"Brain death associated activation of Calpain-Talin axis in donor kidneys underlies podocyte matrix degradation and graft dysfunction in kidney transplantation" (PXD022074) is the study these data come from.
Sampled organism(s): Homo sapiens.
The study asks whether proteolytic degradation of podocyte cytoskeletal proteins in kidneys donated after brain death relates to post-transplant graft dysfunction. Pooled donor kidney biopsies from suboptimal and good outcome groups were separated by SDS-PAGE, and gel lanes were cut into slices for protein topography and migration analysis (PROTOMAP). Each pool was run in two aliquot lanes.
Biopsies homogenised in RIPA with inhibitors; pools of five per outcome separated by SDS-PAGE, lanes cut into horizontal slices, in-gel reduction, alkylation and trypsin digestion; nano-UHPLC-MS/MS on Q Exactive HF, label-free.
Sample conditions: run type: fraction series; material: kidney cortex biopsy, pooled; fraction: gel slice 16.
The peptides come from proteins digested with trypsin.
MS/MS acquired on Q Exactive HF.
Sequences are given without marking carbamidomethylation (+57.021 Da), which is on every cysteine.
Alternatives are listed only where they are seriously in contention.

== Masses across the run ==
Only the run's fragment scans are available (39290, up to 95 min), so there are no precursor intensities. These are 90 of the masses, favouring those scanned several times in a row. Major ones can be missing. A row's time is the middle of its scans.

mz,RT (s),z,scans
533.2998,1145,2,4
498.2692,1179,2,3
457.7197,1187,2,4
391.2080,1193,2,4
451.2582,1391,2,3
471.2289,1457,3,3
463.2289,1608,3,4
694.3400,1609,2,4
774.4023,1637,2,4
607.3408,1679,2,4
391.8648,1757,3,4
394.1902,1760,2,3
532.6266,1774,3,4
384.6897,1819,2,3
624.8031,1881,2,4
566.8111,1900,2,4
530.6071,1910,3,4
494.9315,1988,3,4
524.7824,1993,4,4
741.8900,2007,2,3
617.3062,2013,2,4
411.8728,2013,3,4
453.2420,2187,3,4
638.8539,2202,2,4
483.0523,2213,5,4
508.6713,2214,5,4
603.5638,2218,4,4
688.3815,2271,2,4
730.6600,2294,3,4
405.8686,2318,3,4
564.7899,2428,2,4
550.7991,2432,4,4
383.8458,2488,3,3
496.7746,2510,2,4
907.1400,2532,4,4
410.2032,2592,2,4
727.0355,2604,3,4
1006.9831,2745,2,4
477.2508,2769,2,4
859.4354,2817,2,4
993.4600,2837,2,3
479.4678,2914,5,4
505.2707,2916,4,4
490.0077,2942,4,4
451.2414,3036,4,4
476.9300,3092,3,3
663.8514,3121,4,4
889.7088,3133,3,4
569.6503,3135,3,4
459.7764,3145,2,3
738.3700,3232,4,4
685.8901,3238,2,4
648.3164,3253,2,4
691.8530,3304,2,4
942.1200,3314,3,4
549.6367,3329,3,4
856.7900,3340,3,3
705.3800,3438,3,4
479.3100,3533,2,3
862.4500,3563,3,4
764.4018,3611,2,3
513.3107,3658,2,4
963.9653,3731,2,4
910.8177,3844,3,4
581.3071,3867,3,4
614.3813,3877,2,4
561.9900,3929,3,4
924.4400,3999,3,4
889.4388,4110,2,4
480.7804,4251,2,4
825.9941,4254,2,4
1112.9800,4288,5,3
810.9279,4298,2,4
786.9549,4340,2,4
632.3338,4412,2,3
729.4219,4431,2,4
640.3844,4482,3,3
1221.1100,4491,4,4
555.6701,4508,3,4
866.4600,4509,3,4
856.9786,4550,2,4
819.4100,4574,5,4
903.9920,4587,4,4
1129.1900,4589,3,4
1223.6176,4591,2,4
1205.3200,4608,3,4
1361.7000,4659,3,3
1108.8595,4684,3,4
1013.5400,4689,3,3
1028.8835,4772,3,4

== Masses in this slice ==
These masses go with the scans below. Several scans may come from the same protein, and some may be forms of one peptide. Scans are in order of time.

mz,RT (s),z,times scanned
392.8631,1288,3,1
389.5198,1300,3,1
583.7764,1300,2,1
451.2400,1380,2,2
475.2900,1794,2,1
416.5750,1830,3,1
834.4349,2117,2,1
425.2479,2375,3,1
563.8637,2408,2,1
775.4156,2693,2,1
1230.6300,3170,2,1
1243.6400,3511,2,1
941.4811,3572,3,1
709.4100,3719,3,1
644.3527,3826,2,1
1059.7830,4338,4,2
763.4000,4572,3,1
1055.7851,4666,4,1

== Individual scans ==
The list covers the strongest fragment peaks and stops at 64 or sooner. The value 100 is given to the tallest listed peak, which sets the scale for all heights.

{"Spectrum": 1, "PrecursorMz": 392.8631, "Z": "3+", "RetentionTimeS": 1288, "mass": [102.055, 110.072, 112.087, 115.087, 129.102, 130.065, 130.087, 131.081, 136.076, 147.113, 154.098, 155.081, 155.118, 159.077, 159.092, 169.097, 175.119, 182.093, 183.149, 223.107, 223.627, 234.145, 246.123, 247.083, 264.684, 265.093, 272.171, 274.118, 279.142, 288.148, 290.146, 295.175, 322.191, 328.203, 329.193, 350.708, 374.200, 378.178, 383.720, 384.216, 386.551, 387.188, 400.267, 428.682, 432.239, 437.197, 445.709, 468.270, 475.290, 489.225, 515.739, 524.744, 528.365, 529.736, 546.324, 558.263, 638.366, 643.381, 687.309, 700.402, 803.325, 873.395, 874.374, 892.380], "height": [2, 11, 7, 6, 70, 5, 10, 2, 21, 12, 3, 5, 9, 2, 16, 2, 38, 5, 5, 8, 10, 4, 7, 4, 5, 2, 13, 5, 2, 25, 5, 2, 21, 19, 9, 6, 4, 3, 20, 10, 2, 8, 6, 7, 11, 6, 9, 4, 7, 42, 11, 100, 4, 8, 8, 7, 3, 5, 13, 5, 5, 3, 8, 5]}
Peak identities:
imm. E	102.055
imm. R-17	112.087
int. AS-28	131.081
int. AS	159.077
imm. W	159.092
y1	175.119
y3^2+	223.627
int. SW-28	246.123
int. SW	274.118
y4-18^2+	279.142
y4^2+	288.148
y2	290.146
prec-17^3+	387.188
y6-17^2+	437.197
y6^2+	445.709
y7^2+	489.225
y8-18^2+	515.739
y8^2+	524.744
y4-17	558.263
y5-17	687.309
Interpretation: KASWEERDR
Estimated confidence: 99%
Source protein: Small ribosomal subunit protein mS22 (MRPS22, P82650)

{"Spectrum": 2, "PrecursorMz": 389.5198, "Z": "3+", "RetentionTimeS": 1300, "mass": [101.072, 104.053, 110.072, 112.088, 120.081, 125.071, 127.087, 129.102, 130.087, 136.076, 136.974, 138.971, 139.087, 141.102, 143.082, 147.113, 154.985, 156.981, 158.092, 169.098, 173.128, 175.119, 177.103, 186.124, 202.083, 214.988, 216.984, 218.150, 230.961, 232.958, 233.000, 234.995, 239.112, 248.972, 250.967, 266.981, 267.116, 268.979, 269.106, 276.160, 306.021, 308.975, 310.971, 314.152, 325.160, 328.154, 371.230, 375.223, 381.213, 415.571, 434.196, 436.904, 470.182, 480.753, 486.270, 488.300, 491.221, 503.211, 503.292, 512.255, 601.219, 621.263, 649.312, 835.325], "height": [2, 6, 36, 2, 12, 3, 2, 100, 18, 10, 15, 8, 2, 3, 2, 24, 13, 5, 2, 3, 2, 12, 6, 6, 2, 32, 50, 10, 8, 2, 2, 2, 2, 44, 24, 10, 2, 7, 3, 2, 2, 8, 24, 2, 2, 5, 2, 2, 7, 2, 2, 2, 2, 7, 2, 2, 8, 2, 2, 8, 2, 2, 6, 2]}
Peak identities:
imm. M	104.053
imm. H	110.072
y1-18	129.102
y1-17	130.087
imm. Y	136.076
y1	147.113
b2-17	169.098
b2	186.124
int. GGS	202.083
y2	218.150
y5^2+	325.160
b7^2+	328.154
y3	381.213
y7^2+	434.196
y9^2+	491.221
y4	512.255
y5	649.312
Interpretation: GKGGSMHMYAK
Estimated confidence: 99%
Source protein: Pyruvate dehydrogenase E1 component subunit alpha, somatic form, mitochondrial (PDHA1, P08559)

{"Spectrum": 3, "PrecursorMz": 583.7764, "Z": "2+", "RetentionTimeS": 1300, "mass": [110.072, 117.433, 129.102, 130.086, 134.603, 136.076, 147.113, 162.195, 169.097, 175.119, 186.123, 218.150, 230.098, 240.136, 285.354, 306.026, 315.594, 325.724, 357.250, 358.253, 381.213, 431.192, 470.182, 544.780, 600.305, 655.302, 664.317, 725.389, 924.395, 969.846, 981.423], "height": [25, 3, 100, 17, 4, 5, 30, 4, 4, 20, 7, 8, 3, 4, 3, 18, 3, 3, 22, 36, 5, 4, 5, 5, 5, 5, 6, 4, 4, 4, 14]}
Same neutral mass as scan 2, at another charge and at about the same time. The peaks in common include scan 2's b2, y1, y2 and y3.
Peak identities:
imm. H	110.072
y1-18	129.102
y1-17	130.086
imm. Y	136.076
y1	147.113
b2-17	169.097
b2	186.123
y2	218.150
y3	381.213
b7	655.302
y8	924.395
y9	981.423
Interpretation: GKGGSMHMYAK
Estimated confidence: 99%
Source protein: Pyruvate dehydrogenase E1 component subunit alpha, somatic form, mitochondrial (PDHA1, P08559)

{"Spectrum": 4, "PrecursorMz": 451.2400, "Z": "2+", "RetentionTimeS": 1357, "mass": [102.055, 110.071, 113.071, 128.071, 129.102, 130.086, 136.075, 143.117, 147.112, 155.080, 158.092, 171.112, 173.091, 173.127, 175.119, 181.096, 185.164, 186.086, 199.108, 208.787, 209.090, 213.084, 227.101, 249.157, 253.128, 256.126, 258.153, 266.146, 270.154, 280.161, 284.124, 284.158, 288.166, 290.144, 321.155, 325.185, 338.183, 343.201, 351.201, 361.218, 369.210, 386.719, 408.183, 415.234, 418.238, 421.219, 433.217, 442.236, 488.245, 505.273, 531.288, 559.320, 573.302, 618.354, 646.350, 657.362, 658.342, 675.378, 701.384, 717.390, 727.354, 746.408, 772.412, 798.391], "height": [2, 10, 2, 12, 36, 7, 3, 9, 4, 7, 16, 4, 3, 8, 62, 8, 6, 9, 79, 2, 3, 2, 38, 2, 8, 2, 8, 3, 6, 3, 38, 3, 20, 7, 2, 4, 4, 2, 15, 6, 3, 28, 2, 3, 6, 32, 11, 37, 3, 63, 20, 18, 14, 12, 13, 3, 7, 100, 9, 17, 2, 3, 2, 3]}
Peak identities:
imm. E	102.055
a1	128.071
int. GI-28	143.117
y1-17	158.092
int. GI	171.112
y1	175.119
a2	199.108
b2-18	209.090
b2	227.101
a3	256.126
b3	284.124
y2	290.144
y3	418.238
prec-18^2+	442.236
y4-17	488.245
y4	505.273
y5	618.354
y6-18	657.362
y6-17	658.342
y6	675.378
b7	727.354
y7	746.408
Interpretation: (+26)-EAGISKDR
Estimated confidence: 80%
Source protein: Transaldolase (TALDO1, P37837), if the peptide is right

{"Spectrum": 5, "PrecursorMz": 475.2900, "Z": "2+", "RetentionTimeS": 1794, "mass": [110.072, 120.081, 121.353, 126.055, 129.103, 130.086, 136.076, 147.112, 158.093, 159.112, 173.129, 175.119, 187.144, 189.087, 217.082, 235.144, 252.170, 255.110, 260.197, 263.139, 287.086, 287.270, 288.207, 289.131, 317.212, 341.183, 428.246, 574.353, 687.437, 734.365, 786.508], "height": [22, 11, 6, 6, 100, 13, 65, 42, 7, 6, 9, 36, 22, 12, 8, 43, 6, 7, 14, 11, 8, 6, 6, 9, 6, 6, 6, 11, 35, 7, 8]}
Peak identities:
y1-18	129.103
y1-17	130.086
imm. Y	136.076
y1	147.112
a2	235.144
y2	260.197
b2	263.139
y3	317.212
y4-18	428.246
y5	574.353
y6	687.437
y7	786.508
Interpretation: YVLKEGLK
Estimated confidence: 99%
Source protein: 1-acyl-sn-glycerol-3-phosphate acyltransferase epsilon (AGPAT5, Q9NUQ2)

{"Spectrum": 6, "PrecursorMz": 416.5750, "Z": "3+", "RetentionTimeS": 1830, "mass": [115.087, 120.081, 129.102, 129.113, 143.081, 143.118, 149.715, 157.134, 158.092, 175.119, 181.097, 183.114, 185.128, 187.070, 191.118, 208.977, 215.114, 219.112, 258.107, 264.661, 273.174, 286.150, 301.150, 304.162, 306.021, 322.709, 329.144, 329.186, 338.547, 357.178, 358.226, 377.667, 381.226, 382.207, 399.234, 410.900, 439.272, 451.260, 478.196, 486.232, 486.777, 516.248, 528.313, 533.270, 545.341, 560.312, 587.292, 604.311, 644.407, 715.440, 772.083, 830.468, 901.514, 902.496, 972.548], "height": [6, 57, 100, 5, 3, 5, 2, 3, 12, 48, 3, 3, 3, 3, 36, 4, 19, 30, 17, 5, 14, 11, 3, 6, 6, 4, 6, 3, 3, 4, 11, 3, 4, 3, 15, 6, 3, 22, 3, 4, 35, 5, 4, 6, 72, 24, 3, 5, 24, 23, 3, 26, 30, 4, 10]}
Peak identities:
int. AA-28	115.087
imm. F	120.081
imm. R	129.113
int. AA	143.081
y1-17	158.092
y1	175.119
int. AD	187.070
int. FA-28	191.118
int. FA	219.112
int. AAD	258.107
y4-17^2+	264.661
y4^2+	273.174
y2-18	286.150
y2	304.162
y5^2+	322.709
int. AADA	329.144
int. ADAV	357.178
y6^2+	358.226
y3-18	399.234
prec-17^3+	410.900
y8^2+	451.260
y9^2+	486.777
b5-17	516.248
y4-17	528.313
b5	533.270
y4	545.341
y10^2+	560.312
b6-17	587.292
b6	604.311
y5	644.407
y6	715.440
y7	830.468
y8	901.514
y9	972.548
Interpretation: KFAADAVKLER
Estimated confidence: 99%
Source protein: Transaldolase (TALDO1, P37837)

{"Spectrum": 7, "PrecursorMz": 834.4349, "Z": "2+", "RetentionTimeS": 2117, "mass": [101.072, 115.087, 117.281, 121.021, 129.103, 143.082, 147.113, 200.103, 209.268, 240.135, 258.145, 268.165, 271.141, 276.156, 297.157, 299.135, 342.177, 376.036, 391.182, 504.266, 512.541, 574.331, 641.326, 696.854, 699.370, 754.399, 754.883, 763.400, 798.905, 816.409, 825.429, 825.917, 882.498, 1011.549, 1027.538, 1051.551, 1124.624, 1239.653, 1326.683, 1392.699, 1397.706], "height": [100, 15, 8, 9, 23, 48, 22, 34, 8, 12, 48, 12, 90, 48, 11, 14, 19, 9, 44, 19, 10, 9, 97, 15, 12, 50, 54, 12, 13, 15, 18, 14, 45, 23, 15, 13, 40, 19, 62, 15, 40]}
Peak identities:
imm. Q	101.072
a2	115.087
y1-18	129.103
b2	143.082
y1	147.113
int. AQ	200.103
y2-18	258.145
b3	271.141
y2	276.156
b4	342.177
y3	391.182
y4	504.266
y5	641.326
b13^2+	696.854
y12^2+	699.370
y6	754.399
y13-17^2+	754.883
y13^2+	763.400
y14^2+	798.905
prec-18^2+	825.429
prec-17^2+	825.917
y7	882.498
y8	1011.549
b10	1027.538
y9	1124.624
y10	1239.653
y11	1326.683
b13	1392.699
y12	1397.706
Interpretation: AAQASDLEKIHLDEK
Estimated confidence: 99%
Source protein: Transaldolase (TALDO1, P37837)

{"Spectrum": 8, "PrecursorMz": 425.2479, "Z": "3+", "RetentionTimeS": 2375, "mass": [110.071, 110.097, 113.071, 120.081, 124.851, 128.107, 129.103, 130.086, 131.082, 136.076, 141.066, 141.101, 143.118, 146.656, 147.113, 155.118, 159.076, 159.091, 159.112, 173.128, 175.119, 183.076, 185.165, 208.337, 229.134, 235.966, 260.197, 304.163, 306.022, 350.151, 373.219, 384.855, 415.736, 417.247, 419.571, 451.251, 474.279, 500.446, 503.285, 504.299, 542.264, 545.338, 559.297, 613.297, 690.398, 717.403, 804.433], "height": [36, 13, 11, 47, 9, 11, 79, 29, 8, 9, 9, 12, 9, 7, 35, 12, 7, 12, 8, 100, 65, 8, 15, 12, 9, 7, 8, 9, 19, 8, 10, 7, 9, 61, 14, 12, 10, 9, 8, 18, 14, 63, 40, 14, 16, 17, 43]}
Peak identities:
imm. F	120.081
b1	155.118
y1	175.119
y2	304.163
b3	373.219
y7^2+	415.736
y3	417.247
prec-17^3+	419.571
y8^2+	451.251
b5-17	542.264
y4	545.338
b5	559.297
b6-17	613.297
Interpretation: (+26)-KFAADAVKLER
Estimated confidence: 45%
Source protein: Transaldolase (TALDO1, P37837), if the peptide is right

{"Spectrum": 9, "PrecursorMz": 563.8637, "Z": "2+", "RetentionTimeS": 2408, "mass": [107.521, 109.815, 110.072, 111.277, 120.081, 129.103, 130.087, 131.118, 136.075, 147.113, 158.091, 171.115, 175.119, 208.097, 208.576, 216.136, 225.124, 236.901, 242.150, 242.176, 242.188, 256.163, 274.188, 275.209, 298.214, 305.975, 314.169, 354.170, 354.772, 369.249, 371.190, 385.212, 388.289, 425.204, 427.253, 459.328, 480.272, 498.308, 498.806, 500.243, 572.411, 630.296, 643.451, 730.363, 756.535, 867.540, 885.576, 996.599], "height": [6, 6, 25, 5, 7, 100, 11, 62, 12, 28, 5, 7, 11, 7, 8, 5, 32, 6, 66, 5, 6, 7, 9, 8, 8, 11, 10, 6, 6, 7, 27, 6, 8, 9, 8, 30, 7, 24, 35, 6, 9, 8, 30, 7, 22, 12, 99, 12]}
Peak identities:
y1-18	129.103
y1-17	130.087
y1	147.113
b2-17	225.124
b2	242.150
int. LK	242.188
int. ALA	256.163
y2	275.209
int. LAL	298.214
int. ELA	314.169
b3-17	354.170
int. LALA	369.249
b3	371.190
y3	388.289
int. ELAL	427.253
y4	459.328
y9-17^2+	498.806
y5	572.411
y6	643.451
y7	756.535
y8	885.576
y9-17	996.599
Interpretation: LQELALALKK
Estimated confidence: 99%
Source protein: Transmembrane protein 120A (TMEM120A, Q9BXJ8)

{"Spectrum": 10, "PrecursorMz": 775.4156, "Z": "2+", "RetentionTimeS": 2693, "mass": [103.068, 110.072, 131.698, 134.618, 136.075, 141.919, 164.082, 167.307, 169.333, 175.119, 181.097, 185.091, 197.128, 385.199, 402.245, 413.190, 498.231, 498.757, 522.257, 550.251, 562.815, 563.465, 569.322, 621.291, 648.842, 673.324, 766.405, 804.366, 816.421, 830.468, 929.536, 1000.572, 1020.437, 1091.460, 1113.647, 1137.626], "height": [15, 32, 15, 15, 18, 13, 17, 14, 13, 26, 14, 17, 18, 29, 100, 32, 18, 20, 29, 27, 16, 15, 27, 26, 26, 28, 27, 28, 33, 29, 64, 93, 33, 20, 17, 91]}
Peak identities:
imm. H	110.072
y1	175.119
a4	385.199
y4	402.245
b4	413.190
a5	522.257
b5	550.251
y11^2+	569.322
b6	621.291
prec-18^2+	766.405
y8	830.468
y9	929.536
y10	1000.572
y11	1137.626
Interpretation: AFGHHAVSLLDGGLR
Estimated confidence: 90%
Source protein: 3-mercaptopyruvate sulfurtransferase (MPST, P25325)

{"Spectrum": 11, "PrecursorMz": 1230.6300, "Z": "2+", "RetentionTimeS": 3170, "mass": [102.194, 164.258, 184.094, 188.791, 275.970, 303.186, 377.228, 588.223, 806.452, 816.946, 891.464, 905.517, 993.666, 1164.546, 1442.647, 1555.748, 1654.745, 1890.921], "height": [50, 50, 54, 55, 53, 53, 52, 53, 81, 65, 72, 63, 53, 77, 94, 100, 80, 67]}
Peak identities:
b9	806.452
y8	891.464
b10	905.517
y11	1164.546
y13	1442.647
y14	1555.748
y17	1890.921
Interpretation: LGVGAATHVVIYDASDQGLYSAPR
Estimated confidence: 90%
Source protein: 3-mercaptopyruvate sulfurtransferase (MPST, P25325)

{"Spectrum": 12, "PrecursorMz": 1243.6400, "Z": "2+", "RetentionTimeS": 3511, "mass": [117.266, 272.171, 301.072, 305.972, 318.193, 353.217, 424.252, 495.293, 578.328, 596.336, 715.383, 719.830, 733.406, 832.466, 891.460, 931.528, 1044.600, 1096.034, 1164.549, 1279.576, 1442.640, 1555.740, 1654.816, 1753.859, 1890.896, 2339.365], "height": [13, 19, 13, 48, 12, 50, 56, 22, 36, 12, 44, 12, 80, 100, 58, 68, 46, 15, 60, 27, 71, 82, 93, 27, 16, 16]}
Compared with scan 11, this peptide measures about 26.02 Da heavier. The peaks in common include scan 11's y8, y11, y13, y14 and y17. Shifted by that mass: scan 11's b9 to 832.466, b10 to 931.528.
Peak identities:
y2	272.171
b4	353.217
b5	424.252
b6	495.293
b7-18	578.328
b7	596.336
b8-18	715.383
b8	733.406
b9	832.466
y8	891.460
b10	931.528
b11	1044.600
y21^2+	1096.034
y11	1164.549
y12	1279.576
y13	1442.640
y14	1555.740
y15	1654.816
y16	1753.859
y17	1890.896
Interpretation: (+26)-LGVGAATHVVIYDASDQGLYSAPR
Estimated confidence: 90%
Source protein: 3-mercaptopyruvate sulfurtransferase (MPST, P25325)

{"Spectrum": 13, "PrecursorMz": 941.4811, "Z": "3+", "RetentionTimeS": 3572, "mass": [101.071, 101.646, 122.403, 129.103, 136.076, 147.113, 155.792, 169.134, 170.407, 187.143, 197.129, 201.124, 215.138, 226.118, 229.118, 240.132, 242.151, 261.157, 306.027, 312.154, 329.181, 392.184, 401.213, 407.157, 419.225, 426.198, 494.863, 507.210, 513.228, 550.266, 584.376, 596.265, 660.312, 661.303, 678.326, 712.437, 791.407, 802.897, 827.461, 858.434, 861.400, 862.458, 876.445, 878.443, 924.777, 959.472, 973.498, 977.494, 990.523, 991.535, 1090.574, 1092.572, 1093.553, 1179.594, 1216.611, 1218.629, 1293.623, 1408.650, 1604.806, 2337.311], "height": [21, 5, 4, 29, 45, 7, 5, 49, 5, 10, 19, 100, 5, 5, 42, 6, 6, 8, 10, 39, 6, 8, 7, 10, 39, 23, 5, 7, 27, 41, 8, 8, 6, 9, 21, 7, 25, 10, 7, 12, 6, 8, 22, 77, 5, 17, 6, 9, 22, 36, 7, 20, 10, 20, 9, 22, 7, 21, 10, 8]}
Peak identities:
imm. Q	101.071
y1-18	129.103
imm. Y	136.076
y1	147.113
int. PV-28	169.134
int. LT-28	187.143
int. PV	197.129
a2	201.124
int. LT	215.138
int. QP	226.118
b2	229.118
int. LQ	242.151
y2	261.157
int. PVD	312.154
int. SLQ	329.181
b3	392.184
y4-18	401.213
int. YDQ	407.157
y4	419.225
int. PVDN	426.198
b4	507.210
int. PVDNS	513.228
y5	550.266
y6-18	660.312
y6-17	661.303
y6	678.326
y7	791.407
y15^2+	802.897
b7-18	858.434
y8-17	861.400
b7	876.445
y8	878.443
b8-18	959.472
y9-18	973.498
b8	977.494
y9	991.535
b9	1090.574
y10	1092.572
y11	1179.594
b10	1218.629
y12	1293.623
y13	1408.650
y15	1604.806
Interpretation: DIYDQKLTLQPVDNSTISLQMGTNK
Estimated confidence: 99%
Source protein: Calponin-3 (CNN3, Q15417)

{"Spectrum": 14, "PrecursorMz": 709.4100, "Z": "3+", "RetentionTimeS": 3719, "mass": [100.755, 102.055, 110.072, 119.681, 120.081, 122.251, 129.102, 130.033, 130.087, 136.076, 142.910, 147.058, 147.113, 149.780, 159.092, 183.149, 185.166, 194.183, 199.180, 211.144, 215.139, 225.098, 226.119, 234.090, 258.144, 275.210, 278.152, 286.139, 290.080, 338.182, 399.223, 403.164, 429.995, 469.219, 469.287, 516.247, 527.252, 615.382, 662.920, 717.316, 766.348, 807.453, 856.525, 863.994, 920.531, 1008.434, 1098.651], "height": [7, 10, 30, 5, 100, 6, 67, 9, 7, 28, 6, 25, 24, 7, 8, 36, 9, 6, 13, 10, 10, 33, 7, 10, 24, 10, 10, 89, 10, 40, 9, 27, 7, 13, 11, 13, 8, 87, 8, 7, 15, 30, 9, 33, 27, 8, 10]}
Peak identities:
imm. E	102.055
y1-18	129.102
y1-17	130.087
y1	147.113
a3	258.144
y2	275.210
b3	286.139
b4	399.223
int. LCE	403.164
int. ILCE	516.247
y6	615.382
y12^2+	662.920
y14^2+	807.453
y8	856.525
y15^2+	863.994
y16^2+	920.531
y10	1098.651
Interpretation: DGIILCELINKLQPGSVKK picked at isotope +1
Estimated confidence: 99%
Source protein: Calponin-3 (CNN3, Q15417)

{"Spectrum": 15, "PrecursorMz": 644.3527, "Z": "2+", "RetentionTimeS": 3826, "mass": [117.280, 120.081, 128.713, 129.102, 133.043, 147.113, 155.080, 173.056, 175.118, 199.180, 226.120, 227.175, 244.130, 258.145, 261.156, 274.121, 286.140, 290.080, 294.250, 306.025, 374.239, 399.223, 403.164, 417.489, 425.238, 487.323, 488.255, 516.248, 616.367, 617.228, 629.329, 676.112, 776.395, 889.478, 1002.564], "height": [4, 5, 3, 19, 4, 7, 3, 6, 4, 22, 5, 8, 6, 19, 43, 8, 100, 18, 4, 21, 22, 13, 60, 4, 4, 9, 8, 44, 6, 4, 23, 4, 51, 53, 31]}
Peak identities:
y1-18	129.102
imm. C(cam)	133.043
y1	147.113
b2	173.056
int. II-28	199.180
int. II	227.175
y2-17	244.130
a3	258.145
y2	261.156
int. LC	274.121
b3	286.140
int. CE	290.080
y3	374.239
b4	399.223
int. LCE	403.164
y4	487.323
int. ILCE	516.248
y5	616.367
y6	776.395
y7	889.478
y8	1002.564
Interpretation: DGIILCELINK
Estimated confidence: 99%
Source protein: Calponin-3 (CNN3, Q15417)

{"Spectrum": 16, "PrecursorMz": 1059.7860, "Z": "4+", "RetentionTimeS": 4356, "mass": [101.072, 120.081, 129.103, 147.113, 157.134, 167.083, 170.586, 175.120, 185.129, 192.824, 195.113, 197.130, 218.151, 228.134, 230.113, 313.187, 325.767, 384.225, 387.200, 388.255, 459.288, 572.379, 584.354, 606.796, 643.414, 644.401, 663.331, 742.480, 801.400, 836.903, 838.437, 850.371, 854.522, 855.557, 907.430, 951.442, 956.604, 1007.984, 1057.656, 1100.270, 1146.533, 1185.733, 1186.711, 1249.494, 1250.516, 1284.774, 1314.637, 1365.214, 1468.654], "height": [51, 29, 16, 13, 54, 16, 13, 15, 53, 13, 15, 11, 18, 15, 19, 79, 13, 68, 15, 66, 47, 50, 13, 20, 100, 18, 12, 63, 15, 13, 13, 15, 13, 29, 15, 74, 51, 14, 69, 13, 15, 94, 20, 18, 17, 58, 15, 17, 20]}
Peak identities:
imm. Q	101.072
imm. F	120.081
y1-18	129.103
y1	147.113
a2	157.134
b2	185.129
y2	218.151
int. QV	228.134
int. TQ	230.113
b3	313.187
b4	384.225
y4	388.255
y5	459.288
y6	572.379
y12-18^2+	584.354
b11^2+	606.796
y7	643.414
b12^2+	663.331
y8	742.480
b14^2+	801.400
b15^2+	836.903
y9	855.557
b17^2+	951.442
y10	956.604
b18^2+	1007.984
y11	1057.656
y12	1185.733
y13	1284.774
Interpretation: AIQAYGMKPHDIFEANDLFENGNM(ox)TQVQTTLVALAGLAK
Estimated confidence: 99%
Source protein: Calponin-3 (CNN3, Q15417)

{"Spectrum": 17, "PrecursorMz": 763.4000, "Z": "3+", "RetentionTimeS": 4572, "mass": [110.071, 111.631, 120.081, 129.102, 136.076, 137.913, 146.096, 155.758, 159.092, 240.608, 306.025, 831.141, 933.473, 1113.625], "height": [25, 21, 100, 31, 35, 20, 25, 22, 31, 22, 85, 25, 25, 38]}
Peak identities: none
Interpretation: unidentified

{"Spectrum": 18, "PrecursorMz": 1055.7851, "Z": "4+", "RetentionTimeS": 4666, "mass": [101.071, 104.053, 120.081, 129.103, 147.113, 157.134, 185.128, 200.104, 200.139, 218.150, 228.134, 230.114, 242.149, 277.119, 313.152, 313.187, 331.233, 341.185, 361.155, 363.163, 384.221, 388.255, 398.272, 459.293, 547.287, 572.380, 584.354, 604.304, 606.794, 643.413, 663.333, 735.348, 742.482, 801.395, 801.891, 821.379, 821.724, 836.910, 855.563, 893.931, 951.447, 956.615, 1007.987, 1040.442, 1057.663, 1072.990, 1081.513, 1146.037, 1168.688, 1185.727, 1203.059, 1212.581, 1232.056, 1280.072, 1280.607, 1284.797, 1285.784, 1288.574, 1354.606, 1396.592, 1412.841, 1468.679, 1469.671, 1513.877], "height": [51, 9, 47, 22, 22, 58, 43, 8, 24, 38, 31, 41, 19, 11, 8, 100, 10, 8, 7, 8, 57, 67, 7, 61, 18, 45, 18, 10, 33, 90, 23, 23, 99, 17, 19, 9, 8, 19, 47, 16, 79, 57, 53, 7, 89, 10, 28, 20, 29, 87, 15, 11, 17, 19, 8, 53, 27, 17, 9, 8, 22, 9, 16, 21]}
Against scan 16, this peptide measures about 16.00 Da lighter. Recurring here: that scan's y6, y7, y8, y9, y10, y11, y12 and y13.
Peak identities:
imm. Q	101.071
imm. M	104.053
imm. F	120.081
y1-18	129.103
y1	147.113
a2	157.134
b2	185.128
int. QA	200.104
y2-18	200.139
y2	218.150
int. QV	228.134
int. TQ	230.114
int. IQ	242.149
int. FE	277.119
b3	313.187
y3	331.233
int. MTQ	361.155
int. QAY	363.163
b4	384.221
y4	388.255
y5	459.293
b5	547.287
y6	572.380
y12-18^2+	584.354
b6	604.304
b11^2+	606.794
y7	643.413
b12^2+	663.333
b7	735.348
y8	742.482
b14^2+	801.395
b14^2+ M+1	801.891
b22^3+	821.379
b15^2+	836.910
y9	855.563
b16^2+	893.931
b17^2+	951.447
y10	956.615
b18^2+	1007.987
y11	1057.663
b19-17^2+	1072.990
b19^2+	1081.513
b20^2+	1146.037
y12-17	1168.688
y12	1185.727
b21^2+	1203.059
b11	1212.581
b23-17^2+	1280.072
y13	1284.797
b23^2+	1288.574
y14	1412.841
b26^2+	1468.679
y15	1513.877
Interpretation: AIQAYGMKPHDIFEANDLFENGNMTQVQTTLVALAGLAK
Estimated confidence: 99%
Source protein: Calponin-3 (CNN3, Q15417)

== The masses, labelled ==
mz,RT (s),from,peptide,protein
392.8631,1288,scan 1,KASWEERDR,MRPS22
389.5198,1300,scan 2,GKGGSMHMYAK,PDHA1
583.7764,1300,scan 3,GKGGSMHMYAK,PDHA1
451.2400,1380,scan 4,(+26)-EAGISKDR (uncertain),"TALDO1, if the peptide is right"
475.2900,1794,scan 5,YVLKEGLK,AGPAT5
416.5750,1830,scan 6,KFAADAVKLER,TALDO1
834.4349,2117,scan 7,AAQASDLEKIHLDEK,TALDO1
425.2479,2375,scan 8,(+26)-KFAADAVKLER (only a guess),"TALDO1, if the peptide is right"
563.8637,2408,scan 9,LQELALALKK,TMEM120A
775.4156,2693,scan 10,AFGHHAVSLLDGGLR,MPST
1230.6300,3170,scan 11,LGVGAATHVVIYDASDQGLYSAPR,MPST
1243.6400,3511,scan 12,(+26)-LGVGAATHVVIYDASDQGLYSAPR,MPST
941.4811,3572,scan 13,DIYDQKLTLQPVDNSTISLQMGTNK,CNN3
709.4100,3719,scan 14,DGIILCELINKLQPGSVKK picked at isotope +1,CNN3
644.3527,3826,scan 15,DGIILCELINK,CNN3
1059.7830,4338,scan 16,AIQAYGMKPHDIFEANDLFENGNM(ox)TQVQTTLVALAGLAK,CNN3
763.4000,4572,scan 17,unknown,-
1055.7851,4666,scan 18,AIQAYGMKPHDIFEANDLFENGNMTQVQTTLVALAGLAK,CNN3

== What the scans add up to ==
- Scans 6 and 7: 2 peptides of Transaldolase (TALDO1, P37837). These scans cover residues 278-292 and 314-324 of its 337 residues. Scans 4 and 8 may belong here too.
- Scans 10, 11 and 12: 2 peptides of 3-mercaptopyruvate sulfurtransferase (MPST, P25325). These scans cover residues 89-112 and 119-133 of its 297 residues.
- Scans 13, 14, 15, 16 and 18: 4 peptides of Calponin-3 (CNN3, Q15417). These scans cover residues 54-72, 92-130 and 227-251 of its 329 residues.